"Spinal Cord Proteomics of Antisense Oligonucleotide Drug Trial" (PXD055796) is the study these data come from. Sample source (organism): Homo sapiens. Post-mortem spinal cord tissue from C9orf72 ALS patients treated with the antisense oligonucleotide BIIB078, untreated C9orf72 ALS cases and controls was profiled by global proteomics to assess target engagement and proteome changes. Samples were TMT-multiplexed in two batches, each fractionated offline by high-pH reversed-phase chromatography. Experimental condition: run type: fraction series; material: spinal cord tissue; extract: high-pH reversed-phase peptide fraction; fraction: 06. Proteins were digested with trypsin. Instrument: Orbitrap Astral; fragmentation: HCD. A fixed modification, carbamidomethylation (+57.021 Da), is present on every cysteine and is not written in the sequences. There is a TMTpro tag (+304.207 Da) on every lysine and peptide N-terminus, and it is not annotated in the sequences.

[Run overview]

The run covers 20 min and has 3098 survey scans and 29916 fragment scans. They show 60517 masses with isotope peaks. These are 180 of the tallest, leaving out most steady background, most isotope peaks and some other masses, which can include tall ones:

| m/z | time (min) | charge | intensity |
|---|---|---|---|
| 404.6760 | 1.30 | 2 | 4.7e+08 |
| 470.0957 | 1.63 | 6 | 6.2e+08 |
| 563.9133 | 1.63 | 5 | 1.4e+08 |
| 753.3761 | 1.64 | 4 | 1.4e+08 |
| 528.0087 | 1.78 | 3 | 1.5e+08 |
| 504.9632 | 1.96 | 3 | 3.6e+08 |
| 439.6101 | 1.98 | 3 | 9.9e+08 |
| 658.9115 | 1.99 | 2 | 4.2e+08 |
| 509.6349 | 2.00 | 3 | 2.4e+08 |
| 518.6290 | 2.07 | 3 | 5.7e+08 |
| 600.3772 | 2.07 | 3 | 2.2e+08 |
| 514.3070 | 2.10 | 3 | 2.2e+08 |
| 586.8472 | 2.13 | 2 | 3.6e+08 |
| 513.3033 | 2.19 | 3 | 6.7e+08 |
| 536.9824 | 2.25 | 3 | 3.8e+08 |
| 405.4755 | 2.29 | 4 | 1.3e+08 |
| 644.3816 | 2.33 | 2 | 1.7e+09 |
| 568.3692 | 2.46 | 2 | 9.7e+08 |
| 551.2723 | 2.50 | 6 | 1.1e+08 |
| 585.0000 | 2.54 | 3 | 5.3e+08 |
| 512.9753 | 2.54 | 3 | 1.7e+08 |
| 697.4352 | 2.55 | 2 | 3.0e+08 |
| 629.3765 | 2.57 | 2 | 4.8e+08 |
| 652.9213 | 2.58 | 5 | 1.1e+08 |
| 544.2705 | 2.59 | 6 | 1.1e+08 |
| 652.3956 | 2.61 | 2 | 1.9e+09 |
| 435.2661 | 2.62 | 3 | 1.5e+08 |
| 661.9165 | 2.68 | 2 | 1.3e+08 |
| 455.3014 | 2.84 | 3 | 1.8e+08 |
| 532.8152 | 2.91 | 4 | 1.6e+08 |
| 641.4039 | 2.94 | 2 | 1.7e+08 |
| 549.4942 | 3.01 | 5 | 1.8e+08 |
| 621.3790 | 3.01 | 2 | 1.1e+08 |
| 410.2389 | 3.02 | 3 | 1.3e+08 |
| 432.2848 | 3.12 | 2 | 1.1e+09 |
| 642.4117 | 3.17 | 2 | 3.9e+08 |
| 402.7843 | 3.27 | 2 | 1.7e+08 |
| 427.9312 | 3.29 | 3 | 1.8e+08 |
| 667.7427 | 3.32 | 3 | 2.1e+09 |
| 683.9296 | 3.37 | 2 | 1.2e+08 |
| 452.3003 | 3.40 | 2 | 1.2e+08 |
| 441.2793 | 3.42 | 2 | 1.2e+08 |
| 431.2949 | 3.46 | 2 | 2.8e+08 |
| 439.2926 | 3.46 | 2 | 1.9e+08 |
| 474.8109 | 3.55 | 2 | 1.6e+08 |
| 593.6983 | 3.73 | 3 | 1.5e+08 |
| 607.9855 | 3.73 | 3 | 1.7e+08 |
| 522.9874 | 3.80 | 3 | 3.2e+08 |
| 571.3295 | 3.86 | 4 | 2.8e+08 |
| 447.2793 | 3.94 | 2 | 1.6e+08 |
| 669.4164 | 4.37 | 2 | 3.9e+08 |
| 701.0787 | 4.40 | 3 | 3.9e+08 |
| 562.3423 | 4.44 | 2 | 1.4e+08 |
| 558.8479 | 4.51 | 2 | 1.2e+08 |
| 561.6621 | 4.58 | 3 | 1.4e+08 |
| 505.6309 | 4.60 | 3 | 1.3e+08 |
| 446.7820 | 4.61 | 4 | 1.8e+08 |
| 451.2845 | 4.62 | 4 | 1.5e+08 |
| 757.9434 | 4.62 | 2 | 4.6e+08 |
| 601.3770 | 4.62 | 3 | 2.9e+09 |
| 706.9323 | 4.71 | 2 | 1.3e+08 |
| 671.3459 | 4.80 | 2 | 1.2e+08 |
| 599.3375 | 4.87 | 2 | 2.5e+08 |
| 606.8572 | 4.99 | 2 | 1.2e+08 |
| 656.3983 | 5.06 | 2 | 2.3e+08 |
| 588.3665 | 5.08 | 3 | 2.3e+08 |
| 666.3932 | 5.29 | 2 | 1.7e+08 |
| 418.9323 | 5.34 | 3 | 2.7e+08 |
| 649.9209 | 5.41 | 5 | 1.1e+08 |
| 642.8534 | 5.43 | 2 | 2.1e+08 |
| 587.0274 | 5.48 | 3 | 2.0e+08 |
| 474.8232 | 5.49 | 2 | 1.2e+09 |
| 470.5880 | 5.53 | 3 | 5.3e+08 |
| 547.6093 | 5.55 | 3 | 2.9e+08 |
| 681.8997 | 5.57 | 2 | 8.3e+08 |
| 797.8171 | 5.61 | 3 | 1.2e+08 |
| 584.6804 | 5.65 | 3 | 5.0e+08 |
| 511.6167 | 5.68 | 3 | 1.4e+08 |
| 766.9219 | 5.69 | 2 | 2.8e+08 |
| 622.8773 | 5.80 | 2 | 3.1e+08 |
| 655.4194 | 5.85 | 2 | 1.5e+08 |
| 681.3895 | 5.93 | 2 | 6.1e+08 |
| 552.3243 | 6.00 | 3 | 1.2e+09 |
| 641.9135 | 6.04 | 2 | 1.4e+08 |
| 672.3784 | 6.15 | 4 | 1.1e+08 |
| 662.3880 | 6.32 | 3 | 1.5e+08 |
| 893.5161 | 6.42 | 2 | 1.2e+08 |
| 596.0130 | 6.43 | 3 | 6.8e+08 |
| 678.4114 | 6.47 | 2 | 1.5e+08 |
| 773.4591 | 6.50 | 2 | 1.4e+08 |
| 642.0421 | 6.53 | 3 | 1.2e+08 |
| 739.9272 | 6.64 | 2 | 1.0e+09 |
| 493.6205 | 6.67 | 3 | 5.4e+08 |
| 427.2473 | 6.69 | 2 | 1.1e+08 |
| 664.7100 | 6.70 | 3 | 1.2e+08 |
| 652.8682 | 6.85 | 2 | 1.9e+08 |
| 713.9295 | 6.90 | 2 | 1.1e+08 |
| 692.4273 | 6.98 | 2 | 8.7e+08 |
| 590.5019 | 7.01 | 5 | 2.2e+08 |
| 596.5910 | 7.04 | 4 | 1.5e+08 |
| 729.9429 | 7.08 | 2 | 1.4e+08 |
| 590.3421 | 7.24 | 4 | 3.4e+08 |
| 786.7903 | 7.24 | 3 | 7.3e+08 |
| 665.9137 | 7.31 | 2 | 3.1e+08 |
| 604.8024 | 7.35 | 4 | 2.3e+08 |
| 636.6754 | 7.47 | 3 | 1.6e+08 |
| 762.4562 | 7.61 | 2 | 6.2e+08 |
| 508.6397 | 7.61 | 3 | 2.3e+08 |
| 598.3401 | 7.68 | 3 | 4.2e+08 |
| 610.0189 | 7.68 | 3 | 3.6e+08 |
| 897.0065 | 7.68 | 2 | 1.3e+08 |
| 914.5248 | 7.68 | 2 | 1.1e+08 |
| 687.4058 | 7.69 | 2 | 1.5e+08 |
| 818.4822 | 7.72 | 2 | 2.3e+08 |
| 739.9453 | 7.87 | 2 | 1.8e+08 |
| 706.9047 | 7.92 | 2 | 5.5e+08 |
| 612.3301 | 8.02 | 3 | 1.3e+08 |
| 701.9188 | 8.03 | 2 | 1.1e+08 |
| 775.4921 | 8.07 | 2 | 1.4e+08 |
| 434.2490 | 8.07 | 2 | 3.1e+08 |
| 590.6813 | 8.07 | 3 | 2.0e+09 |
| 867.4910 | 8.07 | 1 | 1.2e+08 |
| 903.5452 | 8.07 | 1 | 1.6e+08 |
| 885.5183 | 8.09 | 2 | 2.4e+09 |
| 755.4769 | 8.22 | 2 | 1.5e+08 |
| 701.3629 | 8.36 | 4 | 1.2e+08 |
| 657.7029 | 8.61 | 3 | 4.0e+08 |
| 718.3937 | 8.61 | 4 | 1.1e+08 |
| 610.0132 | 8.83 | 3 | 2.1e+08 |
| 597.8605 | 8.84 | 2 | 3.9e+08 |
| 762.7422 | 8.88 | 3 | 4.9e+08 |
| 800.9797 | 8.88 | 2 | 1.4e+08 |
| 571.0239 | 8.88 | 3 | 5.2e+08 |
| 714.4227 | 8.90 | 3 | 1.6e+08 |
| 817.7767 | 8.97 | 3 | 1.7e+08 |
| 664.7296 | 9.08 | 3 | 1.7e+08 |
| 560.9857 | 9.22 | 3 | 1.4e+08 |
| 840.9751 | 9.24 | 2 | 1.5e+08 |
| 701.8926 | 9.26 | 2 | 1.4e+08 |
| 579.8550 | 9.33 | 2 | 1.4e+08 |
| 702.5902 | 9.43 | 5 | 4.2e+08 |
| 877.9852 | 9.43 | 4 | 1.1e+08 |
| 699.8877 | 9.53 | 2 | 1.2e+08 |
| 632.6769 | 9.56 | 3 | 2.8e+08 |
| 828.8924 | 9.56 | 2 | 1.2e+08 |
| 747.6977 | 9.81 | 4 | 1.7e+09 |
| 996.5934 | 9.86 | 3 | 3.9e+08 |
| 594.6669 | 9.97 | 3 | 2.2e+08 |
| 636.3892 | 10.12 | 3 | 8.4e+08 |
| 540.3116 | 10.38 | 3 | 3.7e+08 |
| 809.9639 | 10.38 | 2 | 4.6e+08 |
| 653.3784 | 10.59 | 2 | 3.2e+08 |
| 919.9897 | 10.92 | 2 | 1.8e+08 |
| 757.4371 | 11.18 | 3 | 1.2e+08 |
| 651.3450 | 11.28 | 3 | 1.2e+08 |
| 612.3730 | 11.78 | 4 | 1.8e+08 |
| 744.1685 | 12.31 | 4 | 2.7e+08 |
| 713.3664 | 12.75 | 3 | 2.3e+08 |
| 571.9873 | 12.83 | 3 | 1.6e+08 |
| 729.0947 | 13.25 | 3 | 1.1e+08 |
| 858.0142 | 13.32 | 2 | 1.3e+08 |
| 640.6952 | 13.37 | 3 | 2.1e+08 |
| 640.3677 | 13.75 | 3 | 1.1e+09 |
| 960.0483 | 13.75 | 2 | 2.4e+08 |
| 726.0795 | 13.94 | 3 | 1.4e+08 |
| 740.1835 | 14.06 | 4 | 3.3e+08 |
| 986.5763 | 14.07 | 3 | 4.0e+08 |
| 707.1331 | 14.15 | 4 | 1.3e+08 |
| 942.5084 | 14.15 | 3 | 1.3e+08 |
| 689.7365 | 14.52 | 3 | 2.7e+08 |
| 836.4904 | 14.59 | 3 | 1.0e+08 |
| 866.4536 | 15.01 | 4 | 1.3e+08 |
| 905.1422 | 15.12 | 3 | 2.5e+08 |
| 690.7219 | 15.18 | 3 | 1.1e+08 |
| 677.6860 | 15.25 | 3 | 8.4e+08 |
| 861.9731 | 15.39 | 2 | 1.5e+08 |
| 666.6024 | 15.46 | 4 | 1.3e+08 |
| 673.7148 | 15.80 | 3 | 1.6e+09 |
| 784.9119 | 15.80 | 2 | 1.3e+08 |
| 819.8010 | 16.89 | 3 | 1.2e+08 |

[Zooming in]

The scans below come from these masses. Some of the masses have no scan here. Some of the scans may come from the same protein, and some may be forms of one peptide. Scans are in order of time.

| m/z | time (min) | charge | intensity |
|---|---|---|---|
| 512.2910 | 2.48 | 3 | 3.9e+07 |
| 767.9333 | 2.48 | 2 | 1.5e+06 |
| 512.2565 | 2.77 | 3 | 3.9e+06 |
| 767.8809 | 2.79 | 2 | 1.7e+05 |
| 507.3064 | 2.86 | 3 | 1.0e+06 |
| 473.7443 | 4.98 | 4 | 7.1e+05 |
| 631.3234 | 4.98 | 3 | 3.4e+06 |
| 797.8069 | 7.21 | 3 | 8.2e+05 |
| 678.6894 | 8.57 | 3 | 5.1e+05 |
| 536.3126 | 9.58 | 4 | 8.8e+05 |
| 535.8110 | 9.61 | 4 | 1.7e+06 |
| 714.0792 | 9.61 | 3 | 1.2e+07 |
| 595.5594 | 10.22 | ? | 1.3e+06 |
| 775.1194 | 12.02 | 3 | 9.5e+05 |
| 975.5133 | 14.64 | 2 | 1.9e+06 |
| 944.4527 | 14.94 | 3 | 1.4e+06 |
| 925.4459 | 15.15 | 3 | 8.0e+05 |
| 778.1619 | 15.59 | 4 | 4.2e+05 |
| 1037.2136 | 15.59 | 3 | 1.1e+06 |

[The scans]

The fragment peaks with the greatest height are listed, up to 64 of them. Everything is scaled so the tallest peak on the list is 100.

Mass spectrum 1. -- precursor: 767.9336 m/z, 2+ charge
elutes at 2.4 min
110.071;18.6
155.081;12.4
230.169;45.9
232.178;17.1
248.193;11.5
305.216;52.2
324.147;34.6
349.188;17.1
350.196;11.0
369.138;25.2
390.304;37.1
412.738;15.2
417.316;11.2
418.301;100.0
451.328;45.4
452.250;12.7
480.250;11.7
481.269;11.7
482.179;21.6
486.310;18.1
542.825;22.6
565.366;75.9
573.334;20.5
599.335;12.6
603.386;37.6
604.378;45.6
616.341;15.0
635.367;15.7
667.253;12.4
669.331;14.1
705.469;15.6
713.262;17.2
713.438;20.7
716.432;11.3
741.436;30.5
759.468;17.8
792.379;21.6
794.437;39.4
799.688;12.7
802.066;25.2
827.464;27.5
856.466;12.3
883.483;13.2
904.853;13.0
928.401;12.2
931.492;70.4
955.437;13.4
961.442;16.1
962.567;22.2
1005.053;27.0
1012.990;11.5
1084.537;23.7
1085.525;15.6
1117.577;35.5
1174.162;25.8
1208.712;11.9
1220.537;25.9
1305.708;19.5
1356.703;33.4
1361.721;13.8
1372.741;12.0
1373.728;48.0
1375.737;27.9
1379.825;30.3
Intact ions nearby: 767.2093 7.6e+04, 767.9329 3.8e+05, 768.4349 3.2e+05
Top hit: IWHNDNK
Confidence: 0.90
From: Creatine kinase B-type (CKB, P12277) (or a close relative)
Peak assignments:
m/z 451.328: y1
m/z 565.366: y2
m/z 794.437: y4
m/z 931.492: y5
m/z 1117.577: y6
m/z 418.301: b1
m/z 604.378: b2
m/z 741.436: b3
m/z 1084.537: b6
m/z 390.304: a1
m/z 713.438: a3
m/z 110.071: imm. H
m/z 305.216: intact tag

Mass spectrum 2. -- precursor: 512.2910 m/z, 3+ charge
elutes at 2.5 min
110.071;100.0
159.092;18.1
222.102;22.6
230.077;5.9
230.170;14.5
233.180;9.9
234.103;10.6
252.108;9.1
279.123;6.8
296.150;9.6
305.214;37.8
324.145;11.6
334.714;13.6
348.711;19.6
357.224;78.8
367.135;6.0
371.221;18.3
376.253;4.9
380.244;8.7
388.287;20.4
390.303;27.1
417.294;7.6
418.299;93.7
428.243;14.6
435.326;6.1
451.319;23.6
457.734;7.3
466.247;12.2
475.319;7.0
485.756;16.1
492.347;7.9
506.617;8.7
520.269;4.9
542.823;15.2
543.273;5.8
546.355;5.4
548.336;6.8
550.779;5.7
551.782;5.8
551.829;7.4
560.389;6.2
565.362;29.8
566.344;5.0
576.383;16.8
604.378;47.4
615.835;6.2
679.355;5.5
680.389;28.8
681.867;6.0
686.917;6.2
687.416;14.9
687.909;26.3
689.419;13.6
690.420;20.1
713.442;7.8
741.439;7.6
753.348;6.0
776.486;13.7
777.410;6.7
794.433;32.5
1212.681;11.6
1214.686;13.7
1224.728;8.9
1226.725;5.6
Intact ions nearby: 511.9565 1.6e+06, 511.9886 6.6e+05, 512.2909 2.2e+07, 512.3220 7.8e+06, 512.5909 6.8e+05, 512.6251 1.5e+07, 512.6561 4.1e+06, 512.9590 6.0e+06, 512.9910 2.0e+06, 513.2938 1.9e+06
Same neutral mass as scan 1, at another charge and at about the same time. Recurring here: scan 1's b1, b2, b3, y1, y2 and y4.
Top hit: IWHNDNK
Confidence: 0.99
From: Creatine kinase B-type (CKB, P12277) (or a close relative)
Peak assignments:
m/z 451.319: y1
m/z 565.362: y2
m/z 680.389: y3
m/z 794.433: y4
m/z 466.247: y5^2+
m/z 418.299: b1
m/z 604.378: b2
m/z 741.439: b3
m/z 371.221: b3^2+
m/z 428.243: b4^2+
m/z 485.756: b5^2+
m/z 548.336: y2-NH3
m/z 777.410: y4-NH3
m/z 457.734: y5-NH3^2+
m/z 550.779: y6-NH3^2+
m/z 390.303: a1
m/z 576.383: a2
m/z 713.442: a3
m/z 506.617: parent-NH3^3+
m/z 230.077: ND internal
m/z 252.108: HN internal
m/z 296.150: WH-CO internal
m/z 324.145: WH internal
m/z 367.135: HND internal
m/z 110.071: imm. H
m/z 159.092: imm. W
m/z 305.214: intact tag

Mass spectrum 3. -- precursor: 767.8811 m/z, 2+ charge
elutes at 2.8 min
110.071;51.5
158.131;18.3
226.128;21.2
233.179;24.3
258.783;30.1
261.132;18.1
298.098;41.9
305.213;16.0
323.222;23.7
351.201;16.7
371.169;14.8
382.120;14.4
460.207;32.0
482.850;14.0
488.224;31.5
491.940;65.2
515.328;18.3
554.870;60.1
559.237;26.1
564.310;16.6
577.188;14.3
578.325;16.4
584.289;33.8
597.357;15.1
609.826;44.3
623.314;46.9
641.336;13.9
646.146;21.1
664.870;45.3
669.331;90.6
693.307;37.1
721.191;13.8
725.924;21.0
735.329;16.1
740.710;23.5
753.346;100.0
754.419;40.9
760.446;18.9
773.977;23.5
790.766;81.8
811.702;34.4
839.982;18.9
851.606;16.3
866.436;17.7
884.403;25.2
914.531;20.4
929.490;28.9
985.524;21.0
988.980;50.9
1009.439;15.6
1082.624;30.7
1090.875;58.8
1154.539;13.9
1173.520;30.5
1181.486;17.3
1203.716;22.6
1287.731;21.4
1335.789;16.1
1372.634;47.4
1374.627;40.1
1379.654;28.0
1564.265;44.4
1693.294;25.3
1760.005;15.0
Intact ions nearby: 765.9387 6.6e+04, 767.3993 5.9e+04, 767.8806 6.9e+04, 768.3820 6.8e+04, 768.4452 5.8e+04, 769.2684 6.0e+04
Top hit: GFCLPPHCSR
Confidence: 0.90
From: Creatine kinase B-type (CKB, P12277)
Peak assignments:
m/z 559.237: y4
m/z 753.346: y6
m/z 1173.520: y9
m/z 669.331: b3
m/z 735.329: y6-H2O
m/z 641.336: a3
m/z 110.071: imm. H
m/z 305.213: intact tag

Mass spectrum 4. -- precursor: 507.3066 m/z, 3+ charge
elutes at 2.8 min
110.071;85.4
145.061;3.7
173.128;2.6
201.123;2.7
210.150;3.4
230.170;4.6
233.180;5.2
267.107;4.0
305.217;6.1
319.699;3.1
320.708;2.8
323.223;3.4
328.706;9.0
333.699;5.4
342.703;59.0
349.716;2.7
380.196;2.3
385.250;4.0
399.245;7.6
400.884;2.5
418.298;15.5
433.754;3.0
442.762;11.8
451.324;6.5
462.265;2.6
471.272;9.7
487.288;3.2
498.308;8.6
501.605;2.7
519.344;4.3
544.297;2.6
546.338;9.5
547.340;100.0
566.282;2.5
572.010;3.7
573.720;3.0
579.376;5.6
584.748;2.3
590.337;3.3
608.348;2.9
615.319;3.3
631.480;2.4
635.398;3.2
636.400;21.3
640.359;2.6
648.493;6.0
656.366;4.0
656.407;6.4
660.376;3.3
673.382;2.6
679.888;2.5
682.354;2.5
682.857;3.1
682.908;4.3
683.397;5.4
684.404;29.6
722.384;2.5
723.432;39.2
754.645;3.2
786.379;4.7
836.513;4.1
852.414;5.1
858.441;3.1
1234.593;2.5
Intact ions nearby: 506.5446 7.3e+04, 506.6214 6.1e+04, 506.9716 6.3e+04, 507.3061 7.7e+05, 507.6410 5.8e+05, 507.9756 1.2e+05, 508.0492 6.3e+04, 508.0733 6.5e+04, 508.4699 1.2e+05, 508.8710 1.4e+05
Top hit: LEHLTGNK
Confidence: 0.95
From: Rho-associated protein kinase 1 (ROCK1, Q13464)
Peak assignments:
m/z 451.324: y1
m/z 723.432: y4
m/z 836.513: y5
m/z 487.288: y6^2+
m/z 418.298: b1
m/z 547.340: b2
m/z 684.404: b3
m/z 342.703: b3^2+
m/z 399.245: b4^2+
m/z 333.699: b3-H2O^2+
m/z 519.344: a2
m/z 656.407: a3
m/z 267.107: EH internal
m/z 110.071: imm. H

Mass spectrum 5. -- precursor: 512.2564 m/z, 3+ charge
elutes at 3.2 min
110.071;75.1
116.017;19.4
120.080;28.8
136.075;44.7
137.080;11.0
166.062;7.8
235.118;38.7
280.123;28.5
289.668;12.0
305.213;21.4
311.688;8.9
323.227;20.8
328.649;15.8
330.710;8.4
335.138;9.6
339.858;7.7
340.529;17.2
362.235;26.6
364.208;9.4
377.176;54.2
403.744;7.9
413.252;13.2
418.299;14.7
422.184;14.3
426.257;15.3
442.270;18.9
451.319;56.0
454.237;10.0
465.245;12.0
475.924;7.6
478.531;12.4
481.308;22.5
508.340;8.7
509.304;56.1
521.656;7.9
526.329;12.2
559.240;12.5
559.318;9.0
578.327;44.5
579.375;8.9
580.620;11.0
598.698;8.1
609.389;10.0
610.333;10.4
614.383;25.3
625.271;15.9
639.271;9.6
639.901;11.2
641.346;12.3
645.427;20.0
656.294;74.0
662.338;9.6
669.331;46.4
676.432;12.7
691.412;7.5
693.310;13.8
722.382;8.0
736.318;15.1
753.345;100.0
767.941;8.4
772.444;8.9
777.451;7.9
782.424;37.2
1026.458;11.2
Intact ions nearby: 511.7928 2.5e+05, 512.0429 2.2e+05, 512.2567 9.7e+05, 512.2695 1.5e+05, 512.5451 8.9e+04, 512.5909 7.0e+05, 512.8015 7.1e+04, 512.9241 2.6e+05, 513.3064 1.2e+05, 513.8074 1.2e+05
The same neutral mass as scan 3, at another charge and at about the same time. The peaks in common include scan 3's b3, y4 and y6.
Top hit: GFCLPPHCSR
Confidence: 0.99
From: Creatine kinase B-type (CKB, P12277)
Peak assignments:
m/z 422.184: y3
m/z 559.240: y4
m/z 280.123: y4^2+
m/z 656.294: y5
m/z 328.649: y5^2+
m/z 753.345: y6
m/z 377.176: y6^2+
m/z 1026.458: y8
m/z 362.235: b1
m/z 509.304: b2
m/z 669.331: b3
m/z 782.424: b4
m/z 639.271: y5-NH3
m/z 736.318: y6-NH3
m/z 481.308: a2
m/z 641.346: a3
m/z 235.118: PH internal
m/z 110.071: imm. H
m/z 120.080: imm. F
m/z 305.213: intact tag

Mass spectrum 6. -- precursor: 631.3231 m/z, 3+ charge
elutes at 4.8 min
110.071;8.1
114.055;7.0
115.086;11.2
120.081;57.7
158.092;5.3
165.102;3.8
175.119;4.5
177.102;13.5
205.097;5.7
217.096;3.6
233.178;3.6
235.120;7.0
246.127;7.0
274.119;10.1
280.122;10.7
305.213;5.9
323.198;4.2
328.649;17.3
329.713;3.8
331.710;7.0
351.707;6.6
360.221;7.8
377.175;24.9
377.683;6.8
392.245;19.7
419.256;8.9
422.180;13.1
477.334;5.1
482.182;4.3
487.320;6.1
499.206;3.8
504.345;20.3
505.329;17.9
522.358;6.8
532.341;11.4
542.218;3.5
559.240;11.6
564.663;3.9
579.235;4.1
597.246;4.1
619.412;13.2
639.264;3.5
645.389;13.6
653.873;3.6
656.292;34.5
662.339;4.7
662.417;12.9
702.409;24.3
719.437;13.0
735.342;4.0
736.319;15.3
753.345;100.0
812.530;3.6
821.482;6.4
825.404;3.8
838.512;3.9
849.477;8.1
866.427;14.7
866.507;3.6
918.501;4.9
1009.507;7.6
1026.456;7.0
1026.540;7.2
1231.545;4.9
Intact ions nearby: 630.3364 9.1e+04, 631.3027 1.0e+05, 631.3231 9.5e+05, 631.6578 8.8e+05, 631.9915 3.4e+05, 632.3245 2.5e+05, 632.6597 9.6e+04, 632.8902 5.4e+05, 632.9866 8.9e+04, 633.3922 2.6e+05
Compared with scan 3, this peptide measures about 357.20 Da heavier. Recurring here: that scan's y4 and y6. Moved by the same mass: scan 3's b3 to 1026.540 (b6 here).
Top hit: SIR[Deamidated]GFCLPPHCSR
Confidence: 0.90
From: Creatine kinase B-type (CKB, P12277)
Peak assignments:
m/z 175.119: y1
m/z 422.180: y3
m/z 559.240: y4
m/z 280.122: y4^2+
m/z 656.292: y5
m/z 328.649: y5^2+
m/z 753.345: y6
m/z 377.175: y6^2+
m/z 866.427: y7
m/z 1026.456: y8
m/z 392.245: b1
m/z 505.329: b2
m/z 662.417: b3
m/z 331.710: b3^2+
m/z 719.437: b4
m/z 360.221: b4^2+
m/z 866.507: b5
m/z 1026.540: b6
m/z 158.092: y1-NH3
m/z 542.218: y4-NH3
m/z 639.264: y5-NH3
m/z 736.319: y6-NH3
m/z 487.320: b2-H2O
m/z 645.389: b3-NH3
m/z 323.198: b3-NH3^2+
m/z 702.409: b4-NH3
m/z 351.707: b4-NH3^2+
m/z 849.477: b5-NH3
m/z 1009.507: b6-NH3
m/z 477.334: a2
m/z 838.512: a5
m/z 177.102: GF-CO internal
m/z 205.097: GF internal
m/z 235.120: PH internal
m/z 246.127: CL-CO internal
m/z 274.119: CL internal
m/z 482.182: PHCS internal
m/z 579.235: PPHCS internal
m/z 110.071: imm. H
m/z 120.081: imm. F
m/z 305.213: intact tag

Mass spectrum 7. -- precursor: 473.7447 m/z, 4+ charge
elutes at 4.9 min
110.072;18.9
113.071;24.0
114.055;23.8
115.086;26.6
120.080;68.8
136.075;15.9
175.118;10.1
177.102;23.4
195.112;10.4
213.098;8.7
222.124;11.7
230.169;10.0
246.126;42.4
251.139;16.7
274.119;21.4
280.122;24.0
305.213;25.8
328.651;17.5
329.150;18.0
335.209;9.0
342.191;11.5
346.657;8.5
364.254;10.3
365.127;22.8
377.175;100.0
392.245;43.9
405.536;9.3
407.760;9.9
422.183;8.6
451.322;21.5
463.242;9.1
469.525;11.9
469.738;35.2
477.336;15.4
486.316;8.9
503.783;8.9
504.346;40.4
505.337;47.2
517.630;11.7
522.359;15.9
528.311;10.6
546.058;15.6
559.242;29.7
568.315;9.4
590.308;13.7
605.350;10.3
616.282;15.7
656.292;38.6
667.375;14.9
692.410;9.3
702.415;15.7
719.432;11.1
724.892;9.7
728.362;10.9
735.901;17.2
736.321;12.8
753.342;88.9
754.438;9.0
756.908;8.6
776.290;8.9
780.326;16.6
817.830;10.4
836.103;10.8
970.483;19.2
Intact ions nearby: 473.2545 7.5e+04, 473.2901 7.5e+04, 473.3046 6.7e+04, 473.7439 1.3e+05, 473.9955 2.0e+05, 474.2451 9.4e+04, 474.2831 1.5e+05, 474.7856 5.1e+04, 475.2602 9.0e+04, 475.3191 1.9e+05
Same neutral mass as scan 6, in a different charge state and at about the same time. Recurring here: that scan's y1, y3, y4, y4^2+, y5, y5^2+, y6 and y6^2+.
Top hit: SIR[Deamidated]GFCLPPHCSR
Confidence: 0.85
From: Creatine kinase B-type (CKB, P12277)
Peak assignments:
m/z 175.118: y1
m/z 422.183: y3
m/z 559.242: y4
m/z 280.122: y4^2+
m/z 656.292: y5
m/z 328.651: y5^2+
m/z 753.342: y6
m/z 377.175: y6^2+
m/z 392.245: b1
m/z 505.337: b2
m/z 719.432: b4
m/z 667.375: b9^2+
m/z 735.901: b10^2+
m/z 736.321: y6-NH3
m/z 702.415: b4-NH3
m/z 364.254: a1
m/z 477.336: a2
m/z 195.112: PP internal
m/z 246.126: CL-CO internal
m/z 274.119: CL internal
m/z 365.127: GFC internal
m/z 110.072: imm. H
m/z 120.080: imm. F
m/z 305.213: intact tag

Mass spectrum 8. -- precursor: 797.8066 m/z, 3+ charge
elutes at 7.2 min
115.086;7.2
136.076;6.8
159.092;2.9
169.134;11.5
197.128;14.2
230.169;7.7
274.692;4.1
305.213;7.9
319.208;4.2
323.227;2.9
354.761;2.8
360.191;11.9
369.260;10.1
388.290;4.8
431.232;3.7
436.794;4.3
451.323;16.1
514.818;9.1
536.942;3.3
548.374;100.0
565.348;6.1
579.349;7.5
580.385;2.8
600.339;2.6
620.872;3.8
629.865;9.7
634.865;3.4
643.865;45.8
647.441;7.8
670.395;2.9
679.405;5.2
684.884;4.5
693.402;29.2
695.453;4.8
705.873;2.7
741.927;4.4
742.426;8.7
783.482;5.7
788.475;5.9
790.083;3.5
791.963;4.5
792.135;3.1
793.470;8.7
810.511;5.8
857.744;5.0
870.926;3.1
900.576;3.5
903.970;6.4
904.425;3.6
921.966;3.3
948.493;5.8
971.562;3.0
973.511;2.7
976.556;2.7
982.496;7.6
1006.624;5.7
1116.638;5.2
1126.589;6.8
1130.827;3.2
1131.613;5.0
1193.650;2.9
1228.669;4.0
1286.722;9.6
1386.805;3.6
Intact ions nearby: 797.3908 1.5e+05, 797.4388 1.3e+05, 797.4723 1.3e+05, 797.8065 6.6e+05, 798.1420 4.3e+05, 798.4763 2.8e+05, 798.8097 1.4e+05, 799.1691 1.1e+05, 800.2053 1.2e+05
Top hit: KYQEEVPVYVPK
Confidence: 0.99
From: Centromere/kinetochore protein zw10 homolog (ZW10, O43264)
Peak assignments:
m/z 451.323: y1
m/z 548.374: y2
m/z 274.692: y2^2+
m/z 647.441: y3
m/z 810.511: y4
m/z 1006.624: y6
m/z 369.260: b1^2+
m/z 900.576: b2
m/z 514.818: b3^2+
m/z 579.349: b4^2+
m/z 1286.722: b5
m/z 643.865: b5^2+
m/z 693.402: b6^2+
m/z 741.927: b7^2+
m/z 793.470: y4-NH3
m/z 634.865: b5-H2O^2+
m/z 684.884: b6-NH3^2+
m/z 792.135: parent-NH3^3+
m/z 169.134: VP-CO internal
m/z 197.128: VP internal
m/z 360.191: PVY internal
m/z 136.076: imm. Y
m/z 305.213: intact tag

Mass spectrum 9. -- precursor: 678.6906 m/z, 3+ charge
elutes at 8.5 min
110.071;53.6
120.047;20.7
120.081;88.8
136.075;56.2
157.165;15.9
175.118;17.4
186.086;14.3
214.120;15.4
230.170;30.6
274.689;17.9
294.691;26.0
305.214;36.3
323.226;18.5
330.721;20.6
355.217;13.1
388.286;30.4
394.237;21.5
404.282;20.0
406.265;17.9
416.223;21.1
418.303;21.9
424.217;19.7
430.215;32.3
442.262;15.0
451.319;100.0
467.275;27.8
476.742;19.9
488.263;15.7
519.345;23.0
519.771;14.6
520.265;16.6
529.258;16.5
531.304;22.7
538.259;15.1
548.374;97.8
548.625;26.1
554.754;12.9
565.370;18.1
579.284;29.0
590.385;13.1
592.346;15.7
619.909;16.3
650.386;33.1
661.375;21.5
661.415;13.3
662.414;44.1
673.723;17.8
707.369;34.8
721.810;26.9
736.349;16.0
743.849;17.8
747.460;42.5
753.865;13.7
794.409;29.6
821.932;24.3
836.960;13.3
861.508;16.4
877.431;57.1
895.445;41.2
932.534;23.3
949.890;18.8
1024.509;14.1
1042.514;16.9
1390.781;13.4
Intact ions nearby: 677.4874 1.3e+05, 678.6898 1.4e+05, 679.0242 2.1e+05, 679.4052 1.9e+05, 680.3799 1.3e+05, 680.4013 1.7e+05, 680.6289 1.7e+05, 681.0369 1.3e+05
Top hit: TWDSTFCAVNPK
Confidence: 0.99
From: Coronin-1B (CORO1B, Q9BR76)
Peak assignments:
m/z 451.319: y1
m/z 548.374: y2
m/z 274.689: y2^2+
m/z 662.414: y3
m/z 406.265: b1
m/z 592.346: b2
m/z 707.369: b3
m/z 794.409: b4
m/z 895.445: b5
m/z 1042.514: b6
m/z 488.263: y6-NH3^2+
m/z 877.431: b5-H2O
m/z 1024.509: b6-H2O
m/z 120.081: imm. F
m/z 305.214: intact tag

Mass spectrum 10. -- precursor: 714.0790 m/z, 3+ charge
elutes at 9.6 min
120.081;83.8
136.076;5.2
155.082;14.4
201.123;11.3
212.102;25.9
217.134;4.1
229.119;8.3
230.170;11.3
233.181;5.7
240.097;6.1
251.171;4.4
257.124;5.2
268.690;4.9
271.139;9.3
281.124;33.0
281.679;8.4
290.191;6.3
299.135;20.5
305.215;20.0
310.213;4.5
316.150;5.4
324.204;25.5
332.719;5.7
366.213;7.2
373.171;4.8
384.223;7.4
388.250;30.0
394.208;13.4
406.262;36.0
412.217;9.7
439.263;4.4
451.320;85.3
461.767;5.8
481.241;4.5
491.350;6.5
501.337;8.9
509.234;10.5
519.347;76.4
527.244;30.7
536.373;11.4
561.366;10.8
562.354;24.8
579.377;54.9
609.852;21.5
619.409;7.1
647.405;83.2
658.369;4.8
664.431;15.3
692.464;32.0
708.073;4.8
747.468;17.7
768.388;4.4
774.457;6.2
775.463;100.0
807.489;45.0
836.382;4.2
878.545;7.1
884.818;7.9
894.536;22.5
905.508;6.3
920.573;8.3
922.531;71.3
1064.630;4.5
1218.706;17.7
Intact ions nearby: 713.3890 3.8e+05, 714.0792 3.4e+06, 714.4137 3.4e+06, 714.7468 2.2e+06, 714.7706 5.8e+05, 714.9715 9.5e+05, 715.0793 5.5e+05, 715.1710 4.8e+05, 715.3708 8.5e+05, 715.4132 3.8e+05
Top hit: TLQQFPGGSIDLQK
Confidence: 0.99
From: Ethylmalonyl-CoA decarboxylase (ECHDC1, Q9NTX5)
Peak assignments:
m/z 451.320: y1
m/z 579.377: y2
m/z 290.191: y2^2+
m/z 692.464: y3
m/z 807.489: y4
m/z 920.573: y5
m/z 1064.630: y7
m/z 1218.706: y9
m/z 609.852: y9^2+
m/z 406.262: b1
m/z 519.347: b2
m/z 647.405: b3
m/z 775.463: b4
m/z 922.531: b5
m/z 561.366: y2-H2O
m/z 562.354: y2-NH3
m/z 281.679: y2-NH3^2+
m/z 501.337: b2-H2O
m/z 905.508: b5-NH3
m/z 491.350: a2
m/z 619.409: a3
m/z 747.468: a4
m/z 894.536: a5
m/z 708.073: parent-H2O^3+
m/z 155.082: PG internal
m/z 201.123: SI internal
m/z 212.102: PGG internal
m/z 229.119: ID internal
m/z 257.124: QQ internal
m/z 299.135: PGGS internal
m/z 316.150: SID internal
m/z 373.171: GSID internal
m/z 412.217: PGGSI internal
m/z 527.244: PGGSID internal
m/z 120.081: imm. F
m/z 305.215: intact tag

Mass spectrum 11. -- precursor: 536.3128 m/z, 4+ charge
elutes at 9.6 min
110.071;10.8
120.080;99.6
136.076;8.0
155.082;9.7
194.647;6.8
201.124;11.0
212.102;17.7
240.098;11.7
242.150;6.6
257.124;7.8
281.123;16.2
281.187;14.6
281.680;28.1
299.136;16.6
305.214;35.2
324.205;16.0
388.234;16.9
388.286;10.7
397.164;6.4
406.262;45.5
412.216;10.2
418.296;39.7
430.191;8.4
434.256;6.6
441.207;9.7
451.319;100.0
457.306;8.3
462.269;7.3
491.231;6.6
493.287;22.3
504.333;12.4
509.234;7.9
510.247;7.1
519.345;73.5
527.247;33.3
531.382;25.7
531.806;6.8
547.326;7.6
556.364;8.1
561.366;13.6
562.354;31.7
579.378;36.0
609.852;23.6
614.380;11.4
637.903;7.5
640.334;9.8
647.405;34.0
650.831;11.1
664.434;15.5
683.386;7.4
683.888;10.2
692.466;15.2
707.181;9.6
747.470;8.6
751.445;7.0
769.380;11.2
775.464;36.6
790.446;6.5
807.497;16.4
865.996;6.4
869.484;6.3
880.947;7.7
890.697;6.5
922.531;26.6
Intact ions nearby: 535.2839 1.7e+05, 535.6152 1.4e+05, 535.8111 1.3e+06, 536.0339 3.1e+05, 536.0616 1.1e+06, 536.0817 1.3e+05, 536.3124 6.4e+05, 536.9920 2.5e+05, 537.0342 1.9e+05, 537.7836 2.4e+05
Top hit: TLQQFPGGSIDLQK picked at isotope +2
Confidence: 0.99
From: Ethylmalonyl-CoA decarboxylase (ECHDC1, Q9NTX5)
Peak assignments:
m/z 451.319: y1
m/z 579.378: y2
m/z 692.466: y3
m/z 807.497: y4
m/z 609.852: y9^2+
m/z 683.386: y10^2+
m/z 406.262: b1
m/z 519.345: b2
m/z 647.405: b3
m/z 775.464: b4
m/z 922.531: b5
m/z 561.366: y2-H2O
m/z 562.354: y2-NH3
m/z 281.680: y2-NH3^2+
m/z 747.470: a4
m/z 155.082: PG internal
m/z 201.124: SI internal
m/z 212.102: PGG internal
m/z 242.150: LQ internal
m/z 257.124: QQ internal
m/z 299.136: PGGS internal
m/z 412.216: PGGSI internal
m/z 527.247: PGGSID internal
m/z 120.080: imm. F
m/z 305.214: intact tag
m/z 683.888: y10^2+ 13C

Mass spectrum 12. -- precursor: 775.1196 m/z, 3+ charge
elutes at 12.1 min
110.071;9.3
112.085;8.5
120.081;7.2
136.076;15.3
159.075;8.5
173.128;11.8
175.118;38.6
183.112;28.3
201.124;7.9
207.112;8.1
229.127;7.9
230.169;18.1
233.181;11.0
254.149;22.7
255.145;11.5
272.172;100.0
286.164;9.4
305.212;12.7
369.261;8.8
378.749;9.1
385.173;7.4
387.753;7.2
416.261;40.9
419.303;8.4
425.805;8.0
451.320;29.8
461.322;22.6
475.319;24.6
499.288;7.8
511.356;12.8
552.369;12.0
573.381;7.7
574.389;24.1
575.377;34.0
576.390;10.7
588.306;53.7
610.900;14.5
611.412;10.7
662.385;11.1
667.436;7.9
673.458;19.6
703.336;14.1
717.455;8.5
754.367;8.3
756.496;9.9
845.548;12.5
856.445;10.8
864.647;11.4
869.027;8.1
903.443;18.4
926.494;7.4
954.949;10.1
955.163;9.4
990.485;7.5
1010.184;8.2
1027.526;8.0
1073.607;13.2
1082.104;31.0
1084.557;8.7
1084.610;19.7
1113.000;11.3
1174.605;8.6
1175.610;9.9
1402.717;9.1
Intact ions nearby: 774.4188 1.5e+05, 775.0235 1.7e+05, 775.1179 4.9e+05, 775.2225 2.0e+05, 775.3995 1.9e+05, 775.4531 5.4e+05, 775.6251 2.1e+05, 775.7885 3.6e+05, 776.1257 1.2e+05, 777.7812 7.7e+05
Top hit: KLAVEALSSLDGDLAGR
Confidence: 0.99
From: Creatine kinase B-type (CKB, P12277)
Peak assignments:
m/z 175.118: y1
m/z 416.261: y4
m/z 588.306: y6
m/z 703.336: y7
m/z 903.443: y9
m/z 990.485: y10
m/z 1174.605: y12
m/z 1402.717: y14
m/z 369.261: b1^2+
m/z 425.805: b2^2+
m/z 461.322: b3^2+
m/z 575.377: b5^2+
m/z 610.900: b6^2+
m/z 667.436: b7^2+
m/z 112.085: imm. R-NH3
m/z 305.212: intact tag
m/z 1175.610: y12 13C

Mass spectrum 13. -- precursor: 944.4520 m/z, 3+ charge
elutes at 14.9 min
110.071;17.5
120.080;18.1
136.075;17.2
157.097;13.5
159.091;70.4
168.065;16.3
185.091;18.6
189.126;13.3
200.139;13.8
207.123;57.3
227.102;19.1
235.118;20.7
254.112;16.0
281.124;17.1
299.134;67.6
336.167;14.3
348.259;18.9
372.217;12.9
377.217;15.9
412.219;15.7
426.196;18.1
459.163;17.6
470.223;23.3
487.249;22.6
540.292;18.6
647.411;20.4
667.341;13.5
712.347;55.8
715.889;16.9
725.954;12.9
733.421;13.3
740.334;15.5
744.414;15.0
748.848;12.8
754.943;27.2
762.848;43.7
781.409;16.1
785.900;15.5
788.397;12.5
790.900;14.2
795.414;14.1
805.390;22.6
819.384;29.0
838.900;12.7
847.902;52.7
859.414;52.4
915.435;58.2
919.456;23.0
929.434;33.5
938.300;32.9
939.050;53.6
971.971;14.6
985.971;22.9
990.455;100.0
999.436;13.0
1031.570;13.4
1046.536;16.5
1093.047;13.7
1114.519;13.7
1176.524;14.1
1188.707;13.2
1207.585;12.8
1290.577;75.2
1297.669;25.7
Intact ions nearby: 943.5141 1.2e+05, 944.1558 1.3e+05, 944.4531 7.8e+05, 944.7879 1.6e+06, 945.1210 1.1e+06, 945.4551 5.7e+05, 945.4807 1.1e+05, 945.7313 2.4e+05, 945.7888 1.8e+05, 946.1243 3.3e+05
Top hit: DYEFMWNPHLGYILTCPSNLG
Confidence: 0.99
From: Creatine kinase B-type (CKB, P12277)
Peak assignments:
m/z 189.126: y2
m/z 487.249: y5
m/z 712.347: b3
m/z 859.414: b4
m/z 990.455: b5
m/z 1176.524: b6
m/z 1290.577: b7
m/z 762.848: b9^2+
m/z 819.384: b10^2+
m/z 847.902: b11^2+
m/z 929.434: b12^2+
m/z 985.971: b13^2+
m/z 1093.047: b15^2+
m/z 470.223: y5-NH3
m/z 838.900: b11-H2O^2+
m/z 157.097: PS-CO internal
m/z 185.091: PS internal
m/z 207.123: PH-CO internal
m/z 235.118: PH internal
m/z 281.124: PSN-H2O internal
m/z 299.134: PSN internal
m/z 412.219: PSNL internal
m/z 459.163: CPSN internal
m/z 110.071: imm. H
m/z 120.080: imm. F
m/z 136.075: imm. Y
m/z 159.091: imm. W

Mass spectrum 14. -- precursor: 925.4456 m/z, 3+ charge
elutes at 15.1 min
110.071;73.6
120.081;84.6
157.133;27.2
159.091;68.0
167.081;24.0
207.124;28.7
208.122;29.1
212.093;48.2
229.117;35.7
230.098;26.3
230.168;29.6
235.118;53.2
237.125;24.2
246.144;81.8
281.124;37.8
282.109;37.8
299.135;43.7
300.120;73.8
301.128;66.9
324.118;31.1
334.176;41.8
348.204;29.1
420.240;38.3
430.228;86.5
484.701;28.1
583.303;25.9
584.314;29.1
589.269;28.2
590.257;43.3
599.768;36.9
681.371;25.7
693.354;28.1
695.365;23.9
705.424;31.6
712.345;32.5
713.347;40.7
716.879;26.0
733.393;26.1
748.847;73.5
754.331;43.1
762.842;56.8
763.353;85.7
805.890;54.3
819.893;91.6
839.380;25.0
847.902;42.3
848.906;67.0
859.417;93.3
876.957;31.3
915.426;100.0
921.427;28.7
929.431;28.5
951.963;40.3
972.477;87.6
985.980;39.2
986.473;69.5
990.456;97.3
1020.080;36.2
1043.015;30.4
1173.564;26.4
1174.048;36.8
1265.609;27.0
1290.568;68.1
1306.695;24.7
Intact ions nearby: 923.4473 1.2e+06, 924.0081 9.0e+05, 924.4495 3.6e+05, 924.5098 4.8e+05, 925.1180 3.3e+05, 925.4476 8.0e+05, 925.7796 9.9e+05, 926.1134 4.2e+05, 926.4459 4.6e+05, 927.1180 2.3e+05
Compared with scan 13, the neutral mass is about 57.02 Da lighter. Recurring here: that scan's b3, b4, b5, b7, b9^2+, b11^2+, b12^2+ and b13^2+. Shifted by that mass: that scan's y5 to 430.228 (y4 here).
Top hit: DYEFMWNPHLGYILTCPSNL
Confidence: 0.99
From: Creatine kinase B-type (CKB, P12277)
Peak assignments:
m/z 246.144: y2
m/z 430.228: y4
m/z 590.257: y5
m/z 420.240: b1
m/z 583.303: b2
m/z 712.345: b3
m/z 859.417: b4
m/z 990.456: b5
m/z 1290.568: b7
m/z 762.842: b9^2+
m/z 847.902: b11^2+
m/z 929.431: b12^2+
m/z 985.980: b13^2+
m/z 229.117: y2-NH3
m/z 754.331: b9-NH3^2+
m/z 839.380: b11-NH3^2+
m/z 281.124: PSN-H2O internal
m/z 299.135: PSN internal
m/z 334.176: LGY internal
m/z 348.204: PHL internal
m/z 681.371: PHLGYI internal
m/z 110.071: imm. H
m/z 120.081: imm. F
m/z 159.091: imm. W

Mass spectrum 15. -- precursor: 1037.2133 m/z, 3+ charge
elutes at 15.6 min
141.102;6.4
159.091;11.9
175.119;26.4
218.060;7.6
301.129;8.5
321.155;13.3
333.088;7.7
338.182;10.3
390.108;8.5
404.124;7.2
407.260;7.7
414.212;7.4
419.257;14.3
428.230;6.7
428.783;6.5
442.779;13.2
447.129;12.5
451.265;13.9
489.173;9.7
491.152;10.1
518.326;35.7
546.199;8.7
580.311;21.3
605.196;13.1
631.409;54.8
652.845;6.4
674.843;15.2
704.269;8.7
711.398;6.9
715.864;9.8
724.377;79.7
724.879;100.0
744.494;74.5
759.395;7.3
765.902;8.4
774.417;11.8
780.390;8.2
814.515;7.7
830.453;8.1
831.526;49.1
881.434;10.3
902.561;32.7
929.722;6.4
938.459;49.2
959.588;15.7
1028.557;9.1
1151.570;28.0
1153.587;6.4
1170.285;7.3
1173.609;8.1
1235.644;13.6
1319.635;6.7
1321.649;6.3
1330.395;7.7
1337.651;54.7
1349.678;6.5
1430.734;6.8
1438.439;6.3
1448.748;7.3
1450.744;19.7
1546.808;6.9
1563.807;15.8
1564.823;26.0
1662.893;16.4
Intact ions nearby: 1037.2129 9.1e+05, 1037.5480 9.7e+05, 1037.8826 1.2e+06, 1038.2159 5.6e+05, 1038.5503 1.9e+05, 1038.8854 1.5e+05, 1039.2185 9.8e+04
Top hit: NVLLSAGCDNVVLIWNVGTAEELYR
Confidence: 0.99
From: Coronin-1B (CORO1B, Q9BR76)
Peak assignments:
m/z 175.119: y1
m/z 338.182: y2
m/z 451.265: y3
m/z 580.311: y4
m/z 780.390: y6
m/z 881.434: y7
m/z 938.459: y8
m/z 1151.570: y10
m/z 1337.651: y11
m/z 1450.744: y12
m/z 1563.807: y13
m/z 1662.893: y14
m/z 419.257: b1
m/z 518.326: b2
m/z 631.409: b3
m/z 744.494: b4
m/z 831.526: b5
m/z 902.561: b6
m/z 959.588: b7
m/z 1546.808: b12
m/z 321.155: y2-NH3
m/z 1319.635: y11-H2O
m/z 1430.734: b11-NH3
m/z 218.060: GC internal
m/z 301.129: WN internal
m/z 333.088: GCD internal
m/z 390.108: CDN internal
m/z 404.124: AGCD internal
m/z 414.212: IWN internal
m/z 447.129: GCDN internal
m/z 489.173: CDNV internal
m/z 159.091: imm. W
m/z 1564.823: y13 13C

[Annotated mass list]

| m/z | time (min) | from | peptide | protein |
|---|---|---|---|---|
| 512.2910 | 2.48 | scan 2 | IWHNDNK | CKB (or a close relative) |
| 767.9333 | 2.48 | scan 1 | IWHNDNK | CKB (or a close relative) |
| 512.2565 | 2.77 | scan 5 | GFCLPPHCSR | CKB |
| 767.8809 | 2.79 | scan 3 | GFCLPPHCSR | CKB |
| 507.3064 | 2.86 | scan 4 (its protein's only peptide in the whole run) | LEHLTGNK | ROCK1 (rests on one peptide) |
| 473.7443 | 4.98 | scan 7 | SIR[Deamidated]GFCLPPHCSR | CKB |
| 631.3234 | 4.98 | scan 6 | SIR[Deamidated]GFCLPPHCSR | CKB |
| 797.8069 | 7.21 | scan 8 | KYQEEVPVYVPK | ZW10 |
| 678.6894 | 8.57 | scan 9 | TWDSTFCAVNPK | CORO1B |
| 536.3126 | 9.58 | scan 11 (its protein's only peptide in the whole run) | TLQQFPGGSIDLQK picked at isotope +2 | ECHDC1 (rests on one peptide) |
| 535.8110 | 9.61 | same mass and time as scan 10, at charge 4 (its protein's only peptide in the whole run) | TLQQFPGGSIDLQK | ECHDC1 (rests on one peptide) |
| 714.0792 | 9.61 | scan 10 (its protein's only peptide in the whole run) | TLQQFPGGSIDLQK | ECHDC1 (rests on one peptide) |
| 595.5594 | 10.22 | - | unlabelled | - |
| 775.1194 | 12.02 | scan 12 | KLAVEALSSLDGDLAGR | CKB |
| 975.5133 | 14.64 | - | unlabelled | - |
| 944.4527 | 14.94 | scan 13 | DYEFMWNPHLGYILTCPSNLG | CKB |
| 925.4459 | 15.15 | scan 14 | DYEFMWNPHLGYILTCPSNL | CKB |
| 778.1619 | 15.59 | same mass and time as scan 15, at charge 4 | NVLLSAGCDNVVLIWNVGTAEELYR | CORO1B |
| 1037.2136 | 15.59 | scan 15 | NVLLSAGCDNVVLIWNVGTAEELYR | CORO1B |

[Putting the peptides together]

- Scans 1, 2, 3, 5, 6, 7, 12, 13 and 14: 6 peptides of Creatine kinase B-type (CKB, P12277). These scans cover residues 136-148, 156-172, 217-223 and 268-288 of its 381 residues. 1 of the peptides could also come from a close relative.
- Scans 9 and 15: 2 peptides of Coronin-1B (CORO1B, Q9BR76). These scans cover residues 35-46 and 146-170 of its 489 residues.